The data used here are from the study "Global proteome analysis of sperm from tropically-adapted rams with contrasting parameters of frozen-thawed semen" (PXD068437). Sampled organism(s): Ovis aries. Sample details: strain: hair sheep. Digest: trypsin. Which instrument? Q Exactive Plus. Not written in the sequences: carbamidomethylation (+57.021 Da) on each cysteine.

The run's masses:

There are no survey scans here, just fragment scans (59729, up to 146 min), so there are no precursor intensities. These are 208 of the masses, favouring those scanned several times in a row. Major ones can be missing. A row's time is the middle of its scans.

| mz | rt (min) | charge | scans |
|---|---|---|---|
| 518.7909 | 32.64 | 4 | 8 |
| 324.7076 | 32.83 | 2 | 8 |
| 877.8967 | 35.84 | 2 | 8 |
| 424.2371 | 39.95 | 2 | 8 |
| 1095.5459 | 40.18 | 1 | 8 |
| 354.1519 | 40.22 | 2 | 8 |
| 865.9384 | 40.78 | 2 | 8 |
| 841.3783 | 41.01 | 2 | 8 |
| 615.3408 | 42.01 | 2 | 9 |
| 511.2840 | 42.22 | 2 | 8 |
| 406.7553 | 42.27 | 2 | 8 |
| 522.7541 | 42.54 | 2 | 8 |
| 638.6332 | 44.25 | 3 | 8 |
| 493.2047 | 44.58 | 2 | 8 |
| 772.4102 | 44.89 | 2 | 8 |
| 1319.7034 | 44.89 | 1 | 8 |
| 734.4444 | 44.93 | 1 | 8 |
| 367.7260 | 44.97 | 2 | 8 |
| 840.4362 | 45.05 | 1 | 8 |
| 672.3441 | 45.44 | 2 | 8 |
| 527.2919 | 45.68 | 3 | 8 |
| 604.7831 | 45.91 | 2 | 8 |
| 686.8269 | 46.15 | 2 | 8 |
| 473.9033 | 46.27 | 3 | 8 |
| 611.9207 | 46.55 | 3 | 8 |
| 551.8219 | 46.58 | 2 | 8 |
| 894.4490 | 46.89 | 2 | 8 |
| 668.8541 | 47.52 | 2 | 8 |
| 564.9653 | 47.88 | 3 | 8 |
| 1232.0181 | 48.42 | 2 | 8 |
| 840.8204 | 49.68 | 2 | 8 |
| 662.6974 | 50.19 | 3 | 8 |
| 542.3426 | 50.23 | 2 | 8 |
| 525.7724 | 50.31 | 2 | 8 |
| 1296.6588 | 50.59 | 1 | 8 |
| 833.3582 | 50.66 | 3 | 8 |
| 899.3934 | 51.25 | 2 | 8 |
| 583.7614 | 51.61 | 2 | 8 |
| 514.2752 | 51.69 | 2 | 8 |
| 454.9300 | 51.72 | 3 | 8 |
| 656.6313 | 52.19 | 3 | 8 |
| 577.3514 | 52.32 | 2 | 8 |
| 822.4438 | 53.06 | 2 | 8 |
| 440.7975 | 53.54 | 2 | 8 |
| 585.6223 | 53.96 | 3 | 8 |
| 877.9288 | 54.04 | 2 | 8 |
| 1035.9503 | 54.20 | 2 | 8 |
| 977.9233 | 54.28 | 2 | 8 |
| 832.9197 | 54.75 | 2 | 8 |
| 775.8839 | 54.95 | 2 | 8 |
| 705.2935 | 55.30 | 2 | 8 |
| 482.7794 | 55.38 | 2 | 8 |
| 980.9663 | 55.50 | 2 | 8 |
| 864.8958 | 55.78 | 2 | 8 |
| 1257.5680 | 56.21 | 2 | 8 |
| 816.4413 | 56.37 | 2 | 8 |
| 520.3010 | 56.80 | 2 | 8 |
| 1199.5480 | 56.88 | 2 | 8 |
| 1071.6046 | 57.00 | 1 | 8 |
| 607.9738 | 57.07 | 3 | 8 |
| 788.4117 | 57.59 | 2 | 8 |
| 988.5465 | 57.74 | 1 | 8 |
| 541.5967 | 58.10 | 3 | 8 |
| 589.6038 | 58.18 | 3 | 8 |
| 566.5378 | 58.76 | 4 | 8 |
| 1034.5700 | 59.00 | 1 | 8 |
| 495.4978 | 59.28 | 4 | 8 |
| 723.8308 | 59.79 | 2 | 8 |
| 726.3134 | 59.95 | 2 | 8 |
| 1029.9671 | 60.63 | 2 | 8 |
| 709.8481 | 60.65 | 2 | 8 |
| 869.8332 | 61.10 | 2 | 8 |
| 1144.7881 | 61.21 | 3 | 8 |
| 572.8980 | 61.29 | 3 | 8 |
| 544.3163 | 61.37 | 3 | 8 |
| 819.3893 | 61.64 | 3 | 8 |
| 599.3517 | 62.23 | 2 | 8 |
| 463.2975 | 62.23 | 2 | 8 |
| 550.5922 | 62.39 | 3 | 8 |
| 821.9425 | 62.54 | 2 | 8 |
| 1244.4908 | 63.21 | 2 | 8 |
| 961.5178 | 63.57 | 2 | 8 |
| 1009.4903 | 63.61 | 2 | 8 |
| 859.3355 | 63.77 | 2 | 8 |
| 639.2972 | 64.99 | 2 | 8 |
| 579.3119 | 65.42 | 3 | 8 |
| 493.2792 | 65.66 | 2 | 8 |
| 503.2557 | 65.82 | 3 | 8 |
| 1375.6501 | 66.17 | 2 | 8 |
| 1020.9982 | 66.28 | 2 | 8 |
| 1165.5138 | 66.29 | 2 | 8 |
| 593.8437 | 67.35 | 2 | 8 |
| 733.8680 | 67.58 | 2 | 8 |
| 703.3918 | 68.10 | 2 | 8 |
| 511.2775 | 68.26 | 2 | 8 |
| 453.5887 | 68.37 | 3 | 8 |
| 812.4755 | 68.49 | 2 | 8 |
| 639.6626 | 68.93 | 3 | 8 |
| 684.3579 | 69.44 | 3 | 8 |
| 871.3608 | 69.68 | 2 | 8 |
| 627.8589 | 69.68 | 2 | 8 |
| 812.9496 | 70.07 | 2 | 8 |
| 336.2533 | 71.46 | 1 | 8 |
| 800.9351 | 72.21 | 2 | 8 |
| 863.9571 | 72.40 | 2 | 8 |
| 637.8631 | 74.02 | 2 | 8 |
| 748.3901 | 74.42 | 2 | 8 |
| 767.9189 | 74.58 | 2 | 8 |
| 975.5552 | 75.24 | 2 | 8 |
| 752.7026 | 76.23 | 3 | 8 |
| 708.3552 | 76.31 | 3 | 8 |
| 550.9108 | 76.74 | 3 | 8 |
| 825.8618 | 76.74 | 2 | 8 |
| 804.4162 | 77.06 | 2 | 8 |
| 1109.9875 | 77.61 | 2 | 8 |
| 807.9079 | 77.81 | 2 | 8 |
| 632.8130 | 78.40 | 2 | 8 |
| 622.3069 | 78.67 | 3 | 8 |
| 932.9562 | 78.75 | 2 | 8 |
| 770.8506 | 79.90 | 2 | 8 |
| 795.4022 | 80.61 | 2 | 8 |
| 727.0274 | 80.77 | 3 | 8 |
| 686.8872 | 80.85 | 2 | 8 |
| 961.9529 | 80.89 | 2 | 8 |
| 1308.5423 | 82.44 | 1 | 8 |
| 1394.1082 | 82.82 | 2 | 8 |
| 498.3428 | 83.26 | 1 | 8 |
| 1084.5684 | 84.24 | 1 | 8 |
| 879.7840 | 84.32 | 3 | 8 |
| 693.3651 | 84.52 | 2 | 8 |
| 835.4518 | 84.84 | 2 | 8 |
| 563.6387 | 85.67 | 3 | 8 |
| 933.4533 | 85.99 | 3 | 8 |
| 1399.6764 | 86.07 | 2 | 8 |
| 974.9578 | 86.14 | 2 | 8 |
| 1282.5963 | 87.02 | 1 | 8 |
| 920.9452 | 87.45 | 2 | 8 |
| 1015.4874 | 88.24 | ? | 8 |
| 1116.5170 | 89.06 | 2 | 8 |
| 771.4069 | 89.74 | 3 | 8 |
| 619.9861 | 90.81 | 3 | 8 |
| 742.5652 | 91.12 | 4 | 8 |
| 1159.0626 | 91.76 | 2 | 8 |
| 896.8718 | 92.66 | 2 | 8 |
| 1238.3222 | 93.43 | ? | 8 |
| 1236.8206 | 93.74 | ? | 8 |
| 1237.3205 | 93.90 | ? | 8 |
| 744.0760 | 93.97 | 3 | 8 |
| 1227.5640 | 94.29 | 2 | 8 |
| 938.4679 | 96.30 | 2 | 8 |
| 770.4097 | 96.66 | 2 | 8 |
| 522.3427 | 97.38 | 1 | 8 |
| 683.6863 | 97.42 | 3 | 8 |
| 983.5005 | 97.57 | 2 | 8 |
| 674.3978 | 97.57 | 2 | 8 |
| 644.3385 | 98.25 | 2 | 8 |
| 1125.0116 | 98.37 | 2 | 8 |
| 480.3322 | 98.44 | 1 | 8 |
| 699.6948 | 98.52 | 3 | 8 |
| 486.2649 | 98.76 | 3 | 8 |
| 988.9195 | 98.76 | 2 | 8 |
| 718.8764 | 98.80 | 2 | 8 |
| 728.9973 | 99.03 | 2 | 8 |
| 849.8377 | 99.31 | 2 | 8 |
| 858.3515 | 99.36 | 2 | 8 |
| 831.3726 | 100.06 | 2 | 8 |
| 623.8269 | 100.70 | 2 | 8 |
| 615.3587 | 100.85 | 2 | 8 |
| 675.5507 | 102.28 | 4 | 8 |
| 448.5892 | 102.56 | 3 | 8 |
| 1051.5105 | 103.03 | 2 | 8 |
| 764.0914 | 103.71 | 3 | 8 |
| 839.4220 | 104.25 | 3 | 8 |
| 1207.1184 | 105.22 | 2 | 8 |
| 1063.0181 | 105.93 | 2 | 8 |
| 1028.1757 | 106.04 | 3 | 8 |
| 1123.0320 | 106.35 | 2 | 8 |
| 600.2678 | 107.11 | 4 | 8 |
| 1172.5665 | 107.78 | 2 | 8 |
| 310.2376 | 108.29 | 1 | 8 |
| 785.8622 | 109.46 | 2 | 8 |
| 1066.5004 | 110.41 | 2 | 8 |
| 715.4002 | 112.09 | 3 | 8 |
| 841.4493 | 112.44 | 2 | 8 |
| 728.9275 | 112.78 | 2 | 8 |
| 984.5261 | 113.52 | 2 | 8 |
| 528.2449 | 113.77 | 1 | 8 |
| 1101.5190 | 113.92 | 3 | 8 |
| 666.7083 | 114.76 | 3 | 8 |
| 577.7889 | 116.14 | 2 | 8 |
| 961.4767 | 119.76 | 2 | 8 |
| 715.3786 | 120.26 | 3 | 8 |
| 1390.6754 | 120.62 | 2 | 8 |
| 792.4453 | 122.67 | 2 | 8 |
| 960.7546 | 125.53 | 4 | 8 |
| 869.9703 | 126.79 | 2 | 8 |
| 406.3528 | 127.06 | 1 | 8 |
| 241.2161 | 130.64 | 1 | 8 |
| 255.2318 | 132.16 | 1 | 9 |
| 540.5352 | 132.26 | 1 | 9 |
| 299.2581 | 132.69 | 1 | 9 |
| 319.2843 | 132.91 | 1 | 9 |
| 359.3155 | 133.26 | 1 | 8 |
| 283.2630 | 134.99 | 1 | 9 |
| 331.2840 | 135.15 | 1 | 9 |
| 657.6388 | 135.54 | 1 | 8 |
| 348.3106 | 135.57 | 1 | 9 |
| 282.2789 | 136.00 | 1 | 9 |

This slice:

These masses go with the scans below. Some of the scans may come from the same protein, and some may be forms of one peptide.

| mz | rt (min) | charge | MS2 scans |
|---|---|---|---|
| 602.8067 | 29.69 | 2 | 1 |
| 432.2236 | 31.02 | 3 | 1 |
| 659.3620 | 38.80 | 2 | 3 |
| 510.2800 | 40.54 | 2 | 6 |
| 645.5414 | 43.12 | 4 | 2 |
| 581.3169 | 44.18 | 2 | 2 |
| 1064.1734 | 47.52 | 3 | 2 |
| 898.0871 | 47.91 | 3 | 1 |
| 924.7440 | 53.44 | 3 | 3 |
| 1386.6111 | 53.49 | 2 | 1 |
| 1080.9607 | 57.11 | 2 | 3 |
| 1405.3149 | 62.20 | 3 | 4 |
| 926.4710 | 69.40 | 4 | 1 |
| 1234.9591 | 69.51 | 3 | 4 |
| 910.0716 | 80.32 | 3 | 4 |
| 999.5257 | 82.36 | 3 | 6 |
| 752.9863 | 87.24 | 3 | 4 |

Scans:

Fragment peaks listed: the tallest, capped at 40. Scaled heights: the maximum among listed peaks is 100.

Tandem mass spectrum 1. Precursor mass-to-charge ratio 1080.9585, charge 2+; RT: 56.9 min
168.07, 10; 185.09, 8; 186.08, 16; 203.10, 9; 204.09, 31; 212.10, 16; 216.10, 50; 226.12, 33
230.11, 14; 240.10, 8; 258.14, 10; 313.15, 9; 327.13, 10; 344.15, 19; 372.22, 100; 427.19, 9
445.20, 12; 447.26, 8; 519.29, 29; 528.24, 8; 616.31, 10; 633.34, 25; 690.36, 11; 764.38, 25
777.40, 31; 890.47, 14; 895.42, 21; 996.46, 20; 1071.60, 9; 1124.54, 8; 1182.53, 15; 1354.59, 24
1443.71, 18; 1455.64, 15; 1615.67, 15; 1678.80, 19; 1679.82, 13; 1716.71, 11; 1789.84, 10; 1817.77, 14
Possible sequences:
- SQQTTCTGDWTMMNFPQK: 0.99
From: TAFII28-like protein domain-containing protein (JEQ12_007955, A0A836CTE0)
Peak identities: 185.09 = TT-H2O internal | 203.10 = TT internal | 212.10 = QT-H2O internal | 216.10 = b2 | 226.12 = PQ internal | 230.11 = QT internal | 258.14 = y2-NH3 | 327.13 = b3-NH3 | 344.15 = b3 | 372.22 = y3 | 427.19 = b4-H2O | 445.20 = b4 | 519.29 = y4 | 528.24 = b5-H2O | 616.31 = y5-NH3 | 633.34 = y5 | 764.38 = y6 | 895.42 = y7 | 996.46 = y8 | 1182.53 = y9 | 1354.59 = y11 | 1455.64 = y12 | 1615.67 = y13 | 1716.71 = y14 | 1817.77 = y15

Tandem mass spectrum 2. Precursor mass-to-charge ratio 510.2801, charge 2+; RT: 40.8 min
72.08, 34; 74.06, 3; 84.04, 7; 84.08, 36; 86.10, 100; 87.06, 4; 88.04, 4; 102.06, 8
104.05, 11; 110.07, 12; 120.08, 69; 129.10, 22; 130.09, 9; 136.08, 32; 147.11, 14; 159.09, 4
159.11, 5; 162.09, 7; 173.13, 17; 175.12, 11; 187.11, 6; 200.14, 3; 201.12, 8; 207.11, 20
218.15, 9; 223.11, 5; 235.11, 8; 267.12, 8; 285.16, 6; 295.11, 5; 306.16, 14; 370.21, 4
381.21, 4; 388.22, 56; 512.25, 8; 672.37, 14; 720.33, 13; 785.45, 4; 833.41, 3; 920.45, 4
Possible sequences:
- FSIGNIPGSK: 0.80
From: TAFII28-like protein domain-containing protein (JEQ12_007955, A0A836CTE0), if the peptide is right
Peak identities: 84.08 = imm. K-NH3 | 86.10 = imm. L/I | 87.06 = imm. N | 120.08 = imm. F | 129.10 = y1-H2O | 130.09 = y1-NH3 | 147.11 = y1 | 173.13 = SI-CO internal | 201.12 = SI internal | 207.11 = a2 | 235.11 = b2 | 285.16 = IGN internal | 370.21 = y4-H2O | 388.22 = y4 | 672.37 = y7 | 785.45 = y8

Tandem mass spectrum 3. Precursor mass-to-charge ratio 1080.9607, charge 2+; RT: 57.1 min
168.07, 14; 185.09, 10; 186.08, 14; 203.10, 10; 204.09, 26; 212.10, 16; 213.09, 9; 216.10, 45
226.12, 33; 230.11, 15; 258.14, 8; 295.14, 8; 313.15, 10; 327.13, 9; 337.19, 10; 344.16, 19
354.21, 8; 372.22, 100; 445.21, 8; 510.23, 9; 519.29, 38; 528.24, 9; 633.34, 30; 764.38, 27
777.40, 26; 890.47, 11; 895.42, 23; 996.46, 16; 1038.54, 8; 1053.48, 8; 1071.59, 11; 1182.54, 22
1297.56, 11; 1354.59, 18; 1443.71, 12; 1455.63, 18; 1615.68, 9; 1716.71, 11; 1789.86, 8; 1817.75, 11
Same precursor as scan 1 and at about the same time. Recurring here: scan 1's y7, y8, y9, y11, y12, y13, y14 and y15.
Possible sequences:
- SQQTTCTGDWTMMNFPQK: 0.99
From: TAFII28-like protein domain-containing protein (JEQ12_007955, A0A836CTE0)
Peak identities: 185.09 = TT-H2O internal | 203.10 = TT internal | 212.10 = QT-H2O internal | 216.10 = b2 | 226.12 = PQ internal | 230.11 = QT internal | 258.14 = y2-NH3 | 327.13 = b3-NH3 | 344.16 = b3 | 354.21 = y3-H2O | 372.22 = y3 | 445.21 = b4 | 519.29 = y4 | 528.24 = b5-H2O | 633.34 = y5 | 764.38 = y6 | 895.42 = y7 | 996.46 = y8 | 1182.54 = y9 | 1297.56 = y10 | 1354.59 = y11 | 1455.63 = y12 | 1615.68 = y13 | 1716.71 = y14 | 1817.75 = y15

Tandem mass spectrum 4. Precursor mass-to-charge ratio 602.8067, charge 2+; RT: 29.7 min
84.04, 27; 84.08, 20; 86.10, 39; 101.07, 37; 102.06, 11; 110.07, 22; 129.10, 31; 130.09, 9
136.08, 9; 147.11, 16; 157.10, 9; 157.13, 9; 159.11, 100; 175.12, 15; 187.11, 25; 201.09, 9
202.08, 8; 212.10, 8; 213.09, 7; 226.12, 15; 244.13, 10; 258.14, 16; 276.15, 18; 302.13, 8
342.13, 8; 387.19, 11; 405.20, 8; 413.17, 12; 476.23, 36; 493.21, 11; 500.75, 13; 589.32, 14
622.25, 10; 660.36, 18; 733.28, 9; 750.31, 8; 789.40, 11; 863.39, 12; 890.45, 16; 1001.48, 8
Possible sequences:
- SVQTEAIAEEK: 0.99
From: TAFII28-like protein domain-containing protein (JEQ12_007955, A0A836CTE0)
Peak identities: 84.04 = imm. E-H2O | 84.08 = imm. K-NH3 | 86.10 = imm. L/I | 101.07 = imm. Q | 102.06 = imm. E | 129.10 = y1-H2O | 130.09 = y1-NH3 | 147.11 = y1 | 159.11 = a2 | 187.11 = b2 | 201.09 = EA internal | 258.14 = y2-H2O | 276.15 = y2 | 302.13 = TEA internal | 387.19 = y3-H2O | 405.20 = y3 | 476.23 = y4 | 500.75 = y9-H2O²⁺ | 589.32 = y5 | 660.36 = y6 | 789.40 = y7 | 890.45 = y8 | 1001.48 = y9-NH3

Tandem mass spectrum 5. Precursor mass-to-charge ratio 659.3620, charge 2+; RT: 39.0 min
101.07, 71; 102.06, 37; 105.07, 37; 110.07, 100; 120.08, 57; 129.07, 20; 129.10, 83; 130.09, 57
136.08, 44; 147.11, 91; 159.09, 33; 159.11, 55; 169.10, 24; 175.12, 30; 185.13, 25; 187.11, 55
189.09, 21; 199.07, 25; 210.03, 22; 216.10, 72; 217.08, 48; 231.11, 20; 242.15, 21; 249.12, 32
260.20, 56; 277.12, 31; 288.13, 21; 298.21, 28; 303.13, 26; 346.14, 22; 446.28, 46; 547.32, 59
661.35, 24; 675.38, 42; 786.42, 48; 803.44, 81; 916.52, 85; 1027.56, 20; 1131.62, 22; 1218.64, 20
Possible sequences:
- VSSQLQQTWIK: 0.99
From: TAFII28-like protein domain-containing protein (JEQ12_007955, A0A836CTE0)
Peak identities: 101.07 = imm. Q | 129.10 = y1-H2O | 130.09 = y1-NH3 | 147.11 = y1 | 159.09 = imm. W | 159.11 = a2 | 169.10 = b2-H2O | 187.11 = b2 | 216.10 = SQ internal | 242.15 = QL internal | 260.20 = y2 | 288.13 = TW internal | 303.13 = SSQ internal | 446.28 = y3 | 547.32 = y4 | 675.38 = y5 | 786.42 = y6-NH3 | 803.44 = y6 | 916.52 = y7 | 1027.56 = y8-NH3 | 1131.62 = y9 | 1218.64 = y10

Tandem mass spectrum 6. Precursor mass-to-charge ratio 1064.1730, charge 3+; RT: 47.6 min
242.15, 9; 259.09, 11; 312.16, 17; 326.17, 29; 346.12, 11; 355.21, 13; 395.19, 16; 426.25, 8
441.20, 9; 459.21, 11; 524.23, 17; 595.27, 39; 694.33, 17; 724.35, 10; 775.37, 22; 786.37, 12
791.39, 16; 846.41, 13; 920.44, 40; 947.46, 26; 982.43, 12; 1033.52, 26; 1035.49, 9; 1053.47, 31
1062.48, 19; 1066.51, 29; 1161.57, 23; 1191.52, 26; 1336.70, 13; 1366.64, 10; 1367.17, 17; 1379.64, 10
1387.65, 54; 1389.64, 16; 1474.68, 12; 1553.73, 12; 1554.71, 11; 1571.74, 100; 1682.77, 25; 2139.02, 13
Possible sequences:
- LSEEPPAEEAPVEIQPSPVEDTAGYEAHAK: 0.90
From: TAFII28-like protein domain-containing protein (JEQ12_007955, A0A836CTE0)
Peak identities: 242.15 = IQ internal | 259.09 = EE internal | 312.16 = b3-H2O | 326.17 = PVE internal | 346.12 = SEE internal | 355.21 = y3 | 426.25 = y4 | 441.20 = b4-H2O | 459.21 = b4 | 524.23 = PPAEE internal | 595.27 = PPAEEA internal | 694.33 = y13²⁺ | 724.35 = b7 | 775.37 = y7 | 786.37 = y15²⁺ | 846.41 = y8 | 947.46 = y9 | 982.43 = b9 | 1053.47 = b10 | 1062.48 = y10 | 1191.52 = y11 | 1366.64 = y26²⁺ | 1387.65 = y13 | 1474.68 = y14 | 1553.73 = y15-H2O | 1554.71 = y15-NH3 | 1571.74 = y15 | 1682.77 = y16-NH3

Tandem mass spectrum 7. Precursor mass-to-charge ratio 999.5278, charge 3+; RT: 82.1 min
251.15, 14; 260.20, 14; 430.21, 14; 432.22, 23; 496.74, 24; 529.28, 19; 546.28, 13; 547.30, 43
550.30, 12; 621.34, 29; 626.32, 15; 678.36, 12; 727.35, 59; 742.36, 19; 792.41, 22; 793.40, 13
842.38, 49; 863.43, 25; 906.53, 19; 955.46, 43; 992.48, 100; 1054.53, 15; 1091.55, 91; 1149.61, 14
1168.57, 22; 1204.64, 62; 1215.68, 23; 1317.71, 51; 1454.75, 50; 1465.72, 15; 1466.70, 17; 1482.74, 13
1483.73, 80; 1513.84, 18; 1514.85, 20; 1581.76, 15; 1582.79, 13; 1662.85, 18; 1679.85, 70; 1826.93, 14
Possible sequences:
- HIADLAGNAEVILPVPAFNVINGGSHAGNK via the M+1 peak: 0.90
From: phosphopyruvate hydratase (JEQ12_003735, A0A836A8M8)
Peak identities: 251.15 = b2 | 430.21 = PAFN internal | 432.22 = b9²⁺ | 496.74 = b10²⁺ | 529.28 = PAFNV internal | 546.28 = b11²⁺ | 550.30 = b5 | 621.34 = b6 | 678.36 = b7 | 727.35 = y8 | 792.41 = b8 | 863.43 = b9 | 992.48 = b10 | 1091.55 = b11 | 1204.64 = b12 | 1317.71 = b13 | 1465.72 = y15-NH3 | 1482.74 = y15 | 1513.84 = b15 | 1514.85 = b15 isotope

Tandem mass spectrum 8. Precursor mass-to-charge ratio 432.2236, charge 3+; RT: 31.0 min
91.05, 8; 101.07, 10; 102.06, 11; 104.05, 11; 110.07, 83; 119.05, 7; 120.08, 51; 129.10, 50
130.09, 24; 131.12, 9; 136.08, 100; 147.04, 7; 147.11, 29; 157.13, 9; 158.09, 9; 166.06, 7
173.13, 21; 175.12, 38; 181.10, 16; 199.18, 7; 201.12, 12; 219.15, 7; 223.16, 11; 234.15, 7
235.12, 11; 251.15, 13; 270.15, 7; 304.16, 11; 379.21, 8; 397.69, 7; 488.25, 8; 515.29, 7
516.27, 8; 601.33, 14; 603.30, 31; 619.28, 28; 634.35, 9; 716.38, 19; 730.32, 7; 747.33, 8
Possible sequences:
- YQSTVISHGFR: 0.99
From: Sperm microtubule inner protein 10 (SPMIP10, A0AC11AU27)
Peak identities: 101.07 = imm. Q | 110.07 = imm. H | 120.08 = imm. F | 136.08 = imm. Y | 158.09 = y1-NH3 | 173.13 = TV-CO internal | 175.12 = y1 | 201.12 = TV internal | 379.21 = y3 | 516.27 = y4 | 603.30 = y5 | 716.38 = y6

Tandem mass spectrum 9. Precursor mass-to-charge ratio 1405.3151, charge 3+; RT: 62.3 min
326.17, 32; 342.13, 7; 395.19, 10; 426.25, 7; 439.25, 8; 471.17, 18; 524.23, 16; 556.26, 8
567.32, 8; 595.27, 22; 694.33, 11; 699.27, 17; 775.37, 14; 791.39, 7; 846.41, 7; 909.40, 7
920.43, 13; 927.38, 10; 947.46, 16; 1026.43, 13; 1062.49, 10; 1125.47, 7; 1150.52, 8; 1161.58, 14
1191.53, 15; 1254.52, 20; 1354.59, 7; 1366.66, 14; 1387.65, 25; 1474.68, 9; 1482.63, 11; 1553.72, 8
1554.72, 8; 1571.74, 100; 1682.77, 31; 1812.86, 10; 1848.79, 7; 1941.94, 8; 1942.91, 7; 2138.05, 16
Compared with scan 6, the neutral mass is about 1023.43 Da heavier. Recurring here: that scan's y9, y10, y11, y13, y13²⁺, y14, y15 and y26²⁺. Moved by the same mass: scan 6's b4 to 1482.63 (b13 here).
Possible sequences:
- VEPMPDEEPLSEEPPAEEAPVEIQPSPVEDTAGYEAHAK: 0.90
From: TAFII28-like protein domain-containing protein (JEQ12_007955, A0A836CTE0)
Peak identities: 326.17 = b3 | 342.13 = PDE internal | 395.19 = EPPA internal | 426.25 = y4 | 439.25 = PVEI internal | 471.17 = PDEE internal | 524.23 = PPAEE internal | 556.26 = PLSEE internal | 567.32 = PVEIQ internal | 595.27 = PPAEEA internal | 694.33 = y13²⁺ | 699.27 = PMPDEE internal | 775.37 = y7 | 846.41 = y8 | 927.38 = b8 | 947.46 = y9 | 1062.49 = y10 | 1191.53 = y11 | 1366.66 = y26²⁺ | 1387.65 = y13 | 1474.68 = y14 | 1482.63 = b13 | 1553.72 = y15-H2O | 1554.72 = y15-NH3 | 1571.74 = y15 | 1682.77 = y16-NH3 | 1812.86 = y17 | 2138.05 = y20

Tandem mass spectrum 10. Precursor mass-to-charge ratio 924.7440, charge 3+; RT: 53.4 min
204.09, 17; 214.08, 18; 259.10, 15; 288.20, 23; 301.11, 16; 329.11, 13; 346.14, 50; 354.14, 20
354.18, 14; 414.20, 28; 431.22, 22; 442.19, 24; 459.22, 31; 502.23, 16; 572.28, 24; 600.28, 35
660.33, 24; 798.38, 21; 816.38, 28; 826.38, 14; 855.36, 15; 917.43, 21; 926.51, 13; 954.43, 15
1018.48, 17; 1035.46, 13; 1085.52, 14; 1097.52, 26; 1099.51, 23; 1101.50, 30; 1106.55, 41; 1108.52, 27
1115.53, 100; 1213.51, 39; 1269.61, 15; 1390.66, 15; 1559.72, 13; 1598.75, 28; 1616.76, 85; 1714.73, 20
Possible sequences:
- SSGNIFVSEHPEFQPTTSS[Phospho]NEEIR: 0.50
- SSGNIFVSEHPEFQPTTS[Phospho]SNEEIR: 0.40
The peaks do not settle the modification site.
From: TAFII28-like protein domain-containing protein (JEQ12_007955, A0A836CTE0)
Peak identities (top candidate): 214.08 = b3-H2O | 259.10 = SGN internal | 288.20 = y2 | 329.11 = b4-NH3 | 346.14 = b4 | 354.14 = SEH internal | 431.22 = a5 | 442.19 = b5-NH3 | 459.22 = b5 | 502.23 = PEFQ internal | 660.33 = y5 | 816.38 = y7-H3PO4 | 917.43 = y8-H3PO4 | 1018.48 = y9-H3PO4 | 1108.52 = y19-H3PO4²⁺ | 1115.53 = y10-H3PO4 | 1213.51 = y10 | 1390.66 = y12-H3PO4 | 1559.72 = b14 | 1616.76 = y14-H3PO4 | 1714.73 = y14

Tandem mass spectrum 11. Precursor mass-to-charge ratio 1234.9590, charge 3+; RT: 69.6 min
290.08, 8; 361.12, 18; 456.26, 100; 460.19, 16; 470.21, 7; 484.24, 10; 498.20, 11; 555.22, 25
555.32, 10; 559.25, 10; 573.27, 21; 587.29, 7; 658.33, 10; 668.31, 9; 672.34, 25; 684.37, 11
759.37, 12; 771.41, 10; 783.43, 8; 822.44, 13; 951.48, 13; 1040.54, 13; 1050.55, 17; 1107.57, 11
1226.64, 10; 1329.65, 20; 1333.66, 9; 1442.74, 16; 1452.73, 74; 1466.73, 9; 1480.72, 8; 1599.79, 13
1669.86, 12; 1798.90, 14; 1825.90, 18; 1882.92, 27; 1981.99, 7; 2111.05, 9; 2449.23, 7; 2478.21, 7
Possible sequences:
- LVCEAVVPEEKPAAVEVGPEFPESVQEVEVPPSR: 0.90
From: TAFII28-like protein domain-containing protein (JEQ12_007955, A0A836CTE0)
Peak identities: 290.08 = CE internal | 361.12 = CEA internal | 456.26 = y4 | 460.19 = VCEA internal | 484.24 = PEEK internal | 555.32 = y5 | 573.27 = b5 | 672.34 = b6 | 684.37 = y6 | 771.41 = b7 | 783.43 = y7 | 1040.54 = y9 | 1226.64 = y11 | 1452.73 = y13 | 1466.73 = y27²⁺ | 1599.79 = y14 | 1825.90 = y16 | 1882.92 = y17 | 1981.99 = y18 | 2449.23 = y23

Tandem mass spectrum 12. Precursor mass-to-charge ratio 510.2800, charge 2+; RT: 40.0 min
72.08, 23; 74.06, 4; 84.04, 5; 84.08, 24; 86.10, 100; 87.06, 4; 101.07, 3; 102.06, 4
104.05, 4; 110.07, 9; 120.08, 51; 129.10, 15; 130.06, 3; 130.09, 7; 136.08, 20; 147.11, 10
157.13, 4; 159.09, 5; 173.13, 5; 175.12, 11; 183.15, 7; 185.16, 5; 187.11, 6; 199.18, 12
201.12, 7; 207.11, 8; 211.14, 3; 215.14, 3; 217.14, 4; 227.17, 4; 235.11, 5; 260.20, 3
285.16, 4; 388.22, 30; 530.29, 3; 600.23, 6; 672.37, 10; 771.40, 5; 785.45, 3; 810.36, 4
Possible sequences:
- FSIGNIPGSK: 0.70
From: TAFII28-like protein domain-containing protein (JEQ12_007955, A0A836CTE0), if the peptide is right
Peak identities: 84.08 = imm. K-NH3 | 86.10 = imm. L/I | 87.06 = imm. N | 120.08 = imm. F | 129.10 = y1-H2O | 130.09 = y1-NH3 | 147.11 = y1 | 173.13 = SI-CO internal | 183.15 = IP-CO internal | 201.12 = SI internal | 207.11 = a2 | 211.14 = IP internal | 235.11 = b2 | 285.16 = IGN internal | 388.22 = y4 | 672.37 = y7 | 785.45 = y8

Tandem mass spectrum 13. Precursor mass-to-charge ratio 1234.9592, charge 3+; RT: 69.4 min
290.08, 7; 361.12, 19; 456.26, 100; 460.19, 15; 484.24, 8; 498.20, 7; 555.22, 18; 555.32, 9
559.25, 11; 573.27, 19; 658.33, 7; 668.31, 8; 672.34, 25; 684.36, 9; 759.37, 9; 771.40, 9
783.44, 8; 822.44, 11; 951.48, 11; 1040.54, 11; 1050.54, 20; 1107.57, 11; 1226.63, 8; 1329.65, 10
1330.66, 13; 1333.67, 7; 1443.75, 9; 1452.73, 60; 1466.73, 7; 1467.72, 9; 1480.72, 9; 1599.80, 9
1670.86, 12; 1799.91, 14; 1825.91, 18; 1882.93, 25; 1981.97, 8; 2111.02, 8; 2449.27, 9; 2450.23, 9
Same precursor as scan 11 and at about the same time. Recurring here: that scan's y9, y11, y13, y14, y16, y17, y18 and y27²⁺.
Possible sequences:
- LVCEAVVPEEKPAAVEVGPEFPESVQEVEVPPSR: 0.90
From: TAFII28-like protein domain-containing protein (JEQ12_007955, A0A836CTE0)
Peak identities: 290.08 = CE internal | 361.12 = CEA internal | 456.26 = y4 | 460.19 = VCEA internal | 484.24 = PEEK internal | 555.32 = y5 | 573.27 = b5 | 672.34 = b6 | 684.36 = y6 | 771.40 = b7 | 783.44 = y7 | 1040.54 = y9 | 1226.63 = y11 | 1333.67 = b12-H2O | 1452.73 = y13 | 1466.73 = y27²⁺ | 1599.80 = y14 | 1825.91 = y16 | 1882.93 = y17 | 1981.97 = y18 | 2111.02 = y19

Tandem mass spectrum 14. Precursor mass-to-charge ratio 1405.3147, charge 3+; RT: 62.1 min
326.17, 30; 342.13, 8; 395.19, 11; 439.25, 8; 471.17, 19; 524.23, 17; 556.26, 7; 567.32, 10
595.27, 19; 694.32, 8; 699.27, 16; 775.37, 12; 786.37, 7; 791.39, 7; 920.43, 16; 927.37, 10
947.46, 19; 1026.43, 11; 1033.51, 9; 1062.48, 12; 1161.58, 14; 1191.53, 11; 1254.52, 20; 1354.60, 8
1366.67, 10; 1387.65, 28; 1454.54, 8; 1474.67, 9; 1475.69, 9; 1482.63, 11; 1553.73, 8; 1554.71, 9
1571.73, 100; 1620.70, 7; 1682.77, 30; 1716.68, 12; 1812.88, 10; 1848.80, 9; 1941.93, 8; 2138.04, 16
The same precursor as scan 9 and at about the same time. The peaks in common include scan 9's y11, y13, y13²⁺, y14, y15, y17, y20 and y26²⁺.
Possible sequences:
- VEPMPDEEPLSEEPPAEEAPVEIQPSPVEDTAGYEAHAK: 0.90
From: TAFII28-like protein domain-containing protein (JEQ12_007955, A0A836CTE0)
Peak identities: 326.17 = b3 | 342.13 = PDE internal | 395.19 = EPPA internal | 439.25 = PVEI internal | 471.17 = PDEE internal | 524.23 = PPAEE internal | 556.26 = PLSEE internal | 595.27 = PPAEEA internal | 694.32 = y13²⁺ | 699.27 = PMPDEE internal | 775.37 = y7 | 786.37 = y15²⁺ | 927.37 = b8 | 947.46 = y9 | 1062.48 = y10 | 1191.53 = y11 | 1366.67 = y26²⁺ | 1387.65 = y13 | 1474.67 = y14 | 1475.69 = y14 isotope | 1482.63 = b13 | 1553.73 = y15-H2O | 1554.71 = y15-NH3 | 1571.73 = y15 | 1682.77 = y16-NH3 | 1812.88 = y17 | 1941.93 = y18 | 2138.04 = y20

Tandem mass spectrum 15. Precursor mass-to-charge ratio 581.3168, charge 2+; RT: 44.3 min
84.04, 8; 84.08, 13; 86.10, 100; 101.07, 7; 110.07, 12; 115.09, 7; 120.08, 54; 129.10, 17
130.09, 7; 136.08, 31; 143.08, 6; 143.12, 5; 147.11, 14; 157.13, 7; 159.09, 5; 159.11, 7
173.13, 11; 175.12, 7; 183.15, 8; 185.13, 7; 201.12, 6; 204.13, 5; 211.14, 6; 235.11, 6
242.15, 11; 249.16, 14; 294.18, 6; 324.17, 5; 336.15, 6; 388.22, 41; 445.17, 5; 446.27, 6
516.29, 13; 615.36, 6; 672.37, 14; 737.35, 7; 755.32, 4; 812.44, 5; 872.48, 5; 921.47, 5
Possible sequences:
- AAFSIGNIPGSK: 0.99
From: TAFII28-like protein domain-containing protein (JEQ12_007955, A0A836CTE0)
Peak identities: 84.08 = imm. K-NH3 | 86.10 = imm. L/I | 115.09 = a2 | 120.08 = imm. F | 129.10 = y1-H2O | 130.09 = y1-NH3 | 143.08 = b2 | 147.11 = y1 | 173.13 = SI-CO internal | 183.15 = IP-CO internal | 201.12 = SI internal | 211.14 = IP internal | 235.11 = FS internal | 388.22 = y4 | 672.37 = y7 | 872.48 = y9

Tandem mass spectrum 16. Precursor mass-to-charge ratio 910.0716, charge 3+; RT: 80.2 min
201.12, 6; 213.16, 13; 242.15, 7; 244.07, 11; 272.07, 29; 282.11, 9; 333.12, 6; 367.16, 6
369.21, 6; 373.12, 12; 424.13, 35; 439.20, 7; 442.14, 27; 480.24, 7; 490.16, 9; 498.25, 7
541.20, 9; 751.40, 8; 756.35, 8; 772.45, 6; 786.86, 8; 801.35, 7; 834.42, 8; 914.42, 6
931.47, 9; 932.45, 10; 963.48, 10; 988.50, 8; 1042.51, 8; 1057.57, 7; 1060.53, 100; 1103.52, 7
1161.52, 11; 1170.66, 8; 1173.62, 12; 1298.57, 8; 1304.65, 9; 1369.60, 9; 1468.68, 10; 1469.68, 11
Possible sequences: no peptide assigned

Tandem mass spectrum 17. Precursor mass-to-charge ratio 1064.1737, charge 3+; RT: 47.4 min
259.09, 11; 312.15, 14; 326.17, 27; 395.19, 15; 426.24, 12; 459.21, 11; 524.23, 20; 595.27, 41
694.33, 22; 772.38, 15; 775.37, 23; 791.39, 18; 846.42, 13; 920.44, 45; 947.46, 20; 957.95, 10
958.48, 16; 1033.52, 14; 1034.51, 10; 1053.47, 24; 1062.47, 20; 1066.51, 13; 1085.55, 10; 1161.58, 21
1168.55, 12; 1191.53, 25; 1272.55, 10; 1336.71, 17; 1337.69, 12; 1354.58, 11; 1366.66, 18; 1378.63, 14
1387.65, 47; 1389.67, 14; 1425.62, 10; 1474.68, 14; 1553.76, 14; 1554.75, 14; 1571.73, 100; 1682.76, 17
Same precursor as scan 6 and at about the same time. Recurring here: that scan's y8, y9, y11, y13, y13²⁺, y14, y15 and y26²⁺.
Possible sequences:
- LSEEPPAEEAPVEIQPSPVEDTAGYEAHAK: 0.90
From: TAFII28-like protein domain-containing protein (JEQ12_007955, A0A836CTE0)
Peak identities: 259.09 = EE internal | 312.15 = b3-H2O | 326.17 = PVE internal | 395.19 = EPPA internal | 426.24 = y4 | 459.21 = b4 | 524.23 = PPAEE internal | 595.27 = PPAEEA internal | 694.33 = y13²⁺ | 775.37 = y7 | 846.42 = y8 | 947.46 = y9 | 1053.47 = b10 | 1191.53 = y11 | 1366.66 = y26²⁺ | 1378.63 = b13 | 1387.65 = y13 | 1474.68 = y14 | 1571.73 = y15 | 1682.76 = y16-NH3

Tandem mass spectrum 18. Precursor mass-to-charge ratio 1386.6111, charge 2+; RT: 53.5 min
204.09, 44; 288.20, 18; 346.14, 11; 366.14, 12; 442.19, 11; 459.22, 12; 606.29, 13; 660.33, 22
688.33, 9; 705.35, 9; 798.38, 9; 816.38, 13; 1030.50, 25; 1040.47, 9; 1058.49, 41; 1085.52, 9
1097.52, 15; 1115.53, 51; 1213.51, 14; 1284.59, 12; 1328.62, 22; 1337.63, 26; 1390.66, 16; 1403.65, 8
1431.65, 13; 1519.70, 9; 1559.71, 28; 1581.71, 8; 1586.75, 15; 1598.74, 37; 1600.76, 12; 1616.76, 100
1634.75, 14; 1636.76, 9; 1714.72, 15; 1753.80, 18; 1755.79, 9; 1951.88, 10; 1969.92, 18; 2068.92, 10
Possible sequences:
- SSGNIFVSEHPEFQPTTSS[Phospho]NEEIR: 0.70
- SSGNIFVSEHPEFQPTTS[Phospho]SNEEIR: 0.20
The peaks do not settle the modification site.
From: TAFII28-like protein domain-containing protein (JEQ12_007955, A0A836CTE0)
Peak identities (top candidate): 288.20 = y2 | 346.14 = b4 | 442.19 = b5-NH3 | 459.22 = b5 | 606.29 = b6 | 660.33 = y5 | 688.33 = b7-NH3 | 705.35 = b7 | 816.38 = y7-H3PO4 | 1030.50 = a10 | 1040.47 = b10-H2O | 1058.49 = b10 | 1115.53 = y10-H3PO4 | 1213.51 = y10 | 1284.59 = b12 | 1337.63 = p-H3PO4²⁺ | 1390.66 = y12-H3PO4 | 1403.65 = a13 | 1431.65 = b13 | 1519.70 = y13-H3PO4 | 1559.71 = b14 | 1616.76 = y14-H3PO4 | 1714.72 = y14 | 1753.80 = y15-H3PO4

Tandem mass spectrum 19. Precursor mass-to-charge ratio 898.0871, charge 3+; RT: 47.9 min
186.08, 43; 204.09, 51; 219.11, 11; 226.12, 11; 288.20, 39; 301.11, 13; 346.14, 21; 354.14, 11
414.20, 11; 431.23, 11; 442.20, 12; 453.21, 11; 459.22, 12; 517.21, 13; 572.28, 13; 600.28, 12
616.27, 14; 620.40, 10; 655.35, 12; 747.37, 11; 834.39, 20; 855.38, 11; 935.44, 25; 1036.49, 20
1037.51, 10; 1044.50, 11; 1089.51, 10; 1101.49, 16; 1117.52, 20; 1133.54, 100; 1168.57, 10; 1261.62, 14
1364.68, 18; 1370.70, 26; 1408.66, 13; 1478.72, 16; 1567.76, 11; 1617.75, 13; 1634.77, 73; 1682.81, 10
Possible sequences:
- SSGNIFVSEHPEFQPTTSSNEEIR: 0.90
From: TAFII28-like protein domain-containing protein (JEQ12_007955, A0A836CTE0)
Peak identities: 226.12 = QP internal | 288.20 = y2 | 346.14 = b4 | 354.14 = SEH internal | 442.20 = b5-NH3 | 453.21 = VSEH internal | 459.22 = b5 | 747.37 = y6 | 834.39 = y7 | 935.44 = y8 | 1036.49 = y9 | 1117.52 = y19²⁺ | 1133.54 = y10 | 1261.62 = y11 | 1408.66 = y12 | 1617.75 = y14-NH3 | 1634.77 = y14

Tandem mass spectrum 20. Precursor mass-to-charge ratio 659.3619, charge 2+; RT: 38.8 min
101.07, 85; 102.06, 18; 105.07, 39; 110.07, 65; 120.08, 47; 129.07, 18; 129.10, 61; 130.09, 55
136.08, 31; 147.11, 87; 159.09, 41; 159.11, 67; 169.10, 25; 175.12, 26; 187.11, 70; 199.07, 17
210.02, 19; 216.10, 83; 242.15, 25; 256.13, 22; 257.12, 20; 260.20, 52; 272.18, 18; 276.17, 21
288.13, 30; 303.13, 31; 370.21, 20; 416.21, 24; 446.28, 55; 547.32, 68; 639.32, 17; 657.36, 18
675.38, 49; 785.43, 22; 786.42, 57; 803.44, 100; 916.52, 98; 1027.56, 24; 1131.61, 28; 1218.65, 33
The same precursor as scan 5 and at about the same time. Recurring here: that scan's y2, y3, y4, y5, y6, y7, y9 and y10.
Possible sequences:
- VSSQLQQTWIK: 0.99
From: TAFII28-like protein domain-containing protein (JEQ12_007955, A0A836CTE0)
Peak identities: 101.07 = imm. Q | 129.10 = y1-H2O | 130.09 = y1-NH3 | 147.11 = y1 | 159.09 = imm. W | 159.11 = a2 | 169.10 = b2-H2O | 187.11 = b2 | 216.10 = SQ internal | 242.15 = QL internal | 256.13 = b3-H2O | 257.12 = QQ internal | 260.20 = y2 | 288.13 = TW internal | 303.13 = SSQ internal | 370.21 = QLQ internal | 416.21 = SSQL internal | 446.28 = y3 | 547.32 = y4 | 675.38 = y5 | 785.43 = y6-H2O | 786.42 = y6-NH3 | 803.44 = y6 | 916.52 = y7 | 1027.56 = y8-NH3 | 1131.61 = y9 | 1218.65 = y10

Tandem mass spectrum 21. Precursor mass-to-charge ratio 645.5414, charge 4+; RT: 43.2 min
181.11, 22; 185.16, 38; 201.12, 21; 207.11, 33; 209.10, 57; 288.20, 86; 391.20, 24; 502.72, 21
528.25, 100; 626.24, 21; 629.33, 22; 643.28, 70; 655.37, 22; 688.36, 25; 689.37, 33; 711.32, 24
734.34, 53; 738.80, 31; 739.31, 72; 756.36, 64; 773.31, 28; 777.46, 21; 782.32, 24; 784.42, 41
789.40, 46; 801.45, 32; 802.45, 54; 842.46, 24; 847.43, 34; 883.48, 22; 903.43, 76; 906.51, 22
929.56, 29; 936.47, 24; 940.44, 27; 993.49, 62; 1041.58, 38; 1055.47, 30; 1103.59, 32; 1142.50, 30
Possible sequences:
- HAEACGIHAGPMEDSLFLDHSER: 0.99
From: Sperm microtubule inner protein 10 (SPMIP10, A0AC11AU27)
Peak identities: 181.11 = a2 | 209.10 = b2 | 391.20 = y3 | 502.72 = b10²⁺ | 528.25 = y4 | 626.24 = b6 | 643.28 = y5 | 711.32 = a7 | 738.80 = b14²⁺ | 739.31 = b7 | 756.36 = y6 | 773.31 = b15-H2O²⁺ | 782.32 = b15²⁺ | 903.43 = y7

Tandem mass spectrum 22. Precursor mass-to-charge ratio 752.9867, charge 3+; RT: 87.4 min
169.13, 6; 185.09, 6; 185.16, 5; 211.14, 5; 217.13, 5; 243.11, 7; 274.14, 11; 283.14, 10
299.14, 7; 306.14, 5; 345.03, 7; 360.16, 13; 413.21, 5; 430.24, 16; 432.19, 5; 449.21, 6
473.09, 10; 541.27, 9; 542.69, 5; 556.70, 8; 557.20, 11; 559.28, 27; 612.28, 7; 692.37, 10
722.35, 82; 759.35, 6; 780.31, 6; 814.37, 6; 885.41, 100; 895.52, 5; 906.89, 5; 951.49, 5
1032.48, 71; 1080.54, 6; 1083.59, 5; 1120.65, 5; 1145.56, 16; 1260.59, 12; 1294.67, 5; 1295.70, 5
Possible sequences: not identified

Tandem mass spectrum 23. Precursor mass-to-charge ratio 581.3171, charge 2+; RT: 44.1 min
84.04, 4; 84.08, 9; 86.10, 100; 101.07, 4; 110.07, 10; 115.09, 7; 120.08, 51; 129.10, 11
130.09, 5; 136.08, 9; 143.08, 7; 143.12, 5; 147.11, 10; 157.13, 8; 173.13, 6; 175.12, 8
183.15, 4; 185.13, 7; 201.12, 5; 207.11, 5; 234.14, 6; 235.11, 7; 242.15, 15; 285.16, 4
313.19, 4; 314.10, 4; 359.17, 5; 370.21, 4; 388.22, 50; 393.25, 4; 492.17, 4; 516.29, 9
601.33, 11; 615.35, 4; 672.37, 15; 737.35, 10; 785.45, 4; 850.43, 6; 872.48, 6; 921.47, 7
The same precursor as scan 15 and at about the same time. Shared peaks include scan 15's b2, y1, y4, y7 and y9.
Possible sequences:
- AAFSIGNIPGSK: 0.99
From: TAFII28-like protein domain-containing protein (JEQ12_007955, A0A836CTE0)
Peak identities: 84.08 = imm. K-NH3 | 86.10 = imm. L/I | 115.09 = a2 | 120.08 = imm. F | 129.10 = y1-H2O | 130.09 = y1-NH3 | 143.08 = b2 | 147.11 = y1 | 173.13 = SI-CO internal | 201.12 = SI internal | 207.11 = FS-CO internal | 234.14 = y2 | 235.11 = FS internal | 285.16 = IGN internal | 359.17 = b4-H2O | 370.21 = y4-H2O | 388.22 = y4 | 672.37 = y7 | 785.45 = y8 | 872.48 = y9

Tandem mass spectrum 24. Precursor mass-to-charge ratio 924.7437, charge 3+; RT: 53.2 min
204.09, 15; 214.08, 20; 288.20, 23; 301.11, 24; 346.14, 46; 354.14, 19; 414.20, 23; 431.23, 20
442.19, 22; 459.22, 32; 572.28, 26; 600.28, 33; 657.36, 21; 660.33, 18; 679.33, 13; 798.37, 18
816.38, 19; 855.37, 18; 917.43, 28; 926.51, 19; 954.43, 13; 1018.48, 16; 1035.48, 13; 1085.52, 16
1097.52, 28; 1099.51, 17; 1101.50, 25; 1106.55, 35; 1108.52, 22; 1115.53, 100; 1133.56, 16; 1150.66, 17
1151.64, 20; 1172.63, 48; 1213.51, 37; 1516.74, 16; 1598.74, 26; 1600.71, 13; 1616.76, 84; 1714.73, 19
Possible sequences:
- SSGNIFVSEHPEFQPTTSS[Phospho]NEEIR: 0.45
- SSGNIFVSEHPEFQPTTS[Phospho]SNEEIR: 0.40
The peaks do not settle the modification site.
From: TAFII28-like protein domain-containing protein (JEQ12_007955, A0A836CTE0)
Peak identities (top candidate): 214.08 = b3-H2O | 288.20 = y2 | 346.14 = b4 | 354.14 = SEH internal | 431.23 = a5 | 442.19 = b5-NH3 | 459.22 = b5 | 660.33 = y5 | 816.38 = y7-H3PO4 | 917.43 = y8-H3PO4 | 1018.48 = y9-H3PO4 | 1108.52 = y19-H3PO4²⁺ | 1115.53 = y10-H3PO4 | 1213.51 = y10 | 1616.76 = y14-H3PO4 | 1714.73 = y14

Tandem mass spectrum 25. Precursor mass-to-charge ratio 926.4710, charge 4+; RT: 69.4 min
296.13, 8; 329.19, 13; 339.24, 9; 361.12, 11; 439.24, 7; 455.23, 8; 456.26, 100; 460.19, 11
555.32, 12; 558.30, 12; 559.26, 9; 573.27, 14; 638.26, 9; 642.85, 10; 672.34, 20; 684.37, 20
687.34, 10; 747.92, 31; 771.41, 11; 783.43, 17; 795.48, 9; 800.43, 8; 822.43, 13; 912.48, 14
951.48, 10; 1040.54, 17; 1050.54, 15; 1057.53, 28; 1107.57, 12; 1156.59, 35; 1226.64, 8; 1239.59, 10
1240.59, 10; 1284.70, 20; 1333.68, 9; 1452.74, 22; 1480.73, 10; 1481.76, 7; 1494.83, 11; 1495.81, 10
Same neutral mass as scan 11, at another charge and at about the same time. Recurring here: scan 11's b7, y4, y5, y6, y7, y9, y11 and y13.
Possible sequences:
- LVCEAVVPEEKPAAVEVGPEFPESVQEVEVPPSR: 0.90
From: TAFII28-like protein domain-containing protein (JEQ12_007955, A0A836CTE0)
Peak identities: 361.12 = CEA internal | 456.26 = y4 | 460.19 = VCEA internal | 555.32 = y5 | 573.27 = b5 | 672.34 = b6 | 684.37 = y6 | 771.41 = b7 | 783.43 = y7 | 912.48 = y8 | 1040.54 = y9 | 1226.64 = y11 | 1333.68 = b12-H2O | 1452.74 = y13

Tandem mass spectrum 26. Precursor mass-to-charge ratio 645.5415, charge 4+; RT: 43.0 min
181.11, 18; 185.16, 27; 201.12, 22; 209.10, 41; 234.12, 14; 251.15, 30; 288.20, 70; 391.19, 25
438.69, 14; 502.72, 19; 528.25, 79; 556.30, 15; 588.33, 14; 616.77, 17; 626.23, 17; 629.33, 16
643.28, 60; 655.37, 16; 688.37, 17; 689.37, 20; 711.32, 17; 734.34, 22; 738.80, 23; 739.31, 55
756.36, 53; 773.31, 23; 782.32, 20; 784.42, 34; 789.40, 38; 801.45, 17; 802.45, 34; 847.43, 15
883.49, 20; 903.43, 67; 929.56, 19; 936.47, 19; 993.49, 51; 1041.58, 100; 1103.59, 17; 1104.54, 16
Same precursor as scan 21 and at about the same time. Recurring here: scan 21's b10²⁺, b14²⁺, b15²⁺, y3, y4, y5, y6 and y7.
Possible sequences:
- HAEACGIHAGPMEDSLFLDHSER: 0.99
From: Sperm microtubule inner protein 10 (SPMIP10, A0AC11AU27)
Peak identities: 181.11 = a2 | 201.12 = SL internal | 209.10 = b2 | 251.15 = IH internal | 391.19 = y3 | 438.69 = b8²⁺ | 502.72 = b10²⁺ | 528.25 = y4 | 616.77 = b12²⁺ | 626.23 = b6 | 643.28 = y5 | 711.32 = a7 | 738.80 = b14²⁺ | 739.31 = b7 | 756.36 = y6 | 773.31 = b15-H2O²⁺ | 782.32 = b15²⁺ | 903.43 = y7

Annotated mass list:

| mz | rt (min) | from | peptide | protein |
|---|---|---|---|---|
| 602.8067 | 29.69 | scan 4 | SVQTEAIAEEK | TAFII28-like protein domain-containing protein (A0A836CTE0) |
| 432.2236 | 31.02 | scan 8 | YQSTVISHGFR | SPMIP10 |
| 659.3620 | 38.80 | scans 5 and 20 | VSSQLQQTWIK | TAFII28-like protein domain-containing protein (A0A836CTE0) |
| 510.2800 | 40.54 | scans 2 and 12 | FSIGNIPGSK (uncertain) | TAFII28-like protein domain-containing protein (A0A836CTE0), if the peptide is right |
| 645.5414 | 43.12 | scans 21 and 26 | HAEACGIHAGPMEDSLFLDHSER | SPMIP10 |
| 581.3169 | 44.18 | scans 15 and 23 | AAFSIGNIPGSK | TAFII28-like protein domain-containing protein (A0A836CTE0) |
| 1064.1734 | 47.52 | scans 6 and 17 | LSEEPPAEEAPVEIQPSPVEDTAGYEAHAK | TAFII28-like protein domain-containing protein (A0A836CTE0) |
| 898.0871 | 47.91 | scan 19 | SSGNIFVSEHPEFQPTTSSNEEIR | TAFII28-like protein domain-containing protein (A0A836CTE0) |
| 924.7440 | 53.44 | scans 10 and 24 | SSGNIFVSEHPEFQPTTSS[Phospho]NEEIR (site uncertain) | TAFII28-like protein domain-containing protein (A0A836CTE0) |
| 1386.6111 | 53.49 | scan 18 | SSGNIFVSEHPEFQPTTSS[Phospho]NEEIR (site uncertain) | TAFII28-like protein domain-containing protein (A0A836CTE0) |
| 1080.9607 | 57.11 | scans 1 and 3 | SQQTTCTGDWTMMNFPQK | TAFII28-like protein domain-containing protein (A0A836CTE0) |
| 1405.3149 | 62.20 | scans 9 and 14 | VEPMPDEEPLSEEPPAEEAPVEIQPSPVEDTAGYEAHAK | TAFII28-like protein domain-containing protein (A0A836CTE0) |
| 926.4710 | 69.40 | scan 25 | LVCEAVVPEEKPAAVEVGPEFPESVQEVEVPPSR | TAFII28-like protein domain-containing protein (A0A836CTE0) |
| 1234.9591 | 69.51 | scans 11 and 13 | LVCEAVVPEEKPAAVEVGPEFPESVQEVEVPPSR | TAFII28-like protein domain-containing protein (A0A836CTE0) |
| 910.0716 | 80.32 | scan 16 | unknown | - |
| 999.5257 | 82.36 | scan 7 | HIADLAGNAEVILPVPAFNVINGGSHAGNK via the M+1 peak | phosphopyruvate hydratase (A0A836A8M8) |
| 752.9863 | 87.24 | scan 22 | unknown | - |

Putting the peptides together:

- Scans 1, 3, 4, 5, 6, 9, 10, 11, 13, 14, 15, 17, 18, 19, 20, 23, 24 and 25: 8 peptides of TAFII28-like protein domain-containing protein (JEQ12_007955, A0A836CTE0). These scans cover residues 54-65, 73-83, 94-104, 110-143, 153-170, 208-231 and 319-357 of its 571 residues. Scans 2 and 12 may belong here too.
- Scans 8, 21 and 26: 2 peptides of Sperm microtubule inner protein 10 (SPMIP10, A0AC11AU27). These scans cover residues 66-88 and 120-130 of its 134 residues.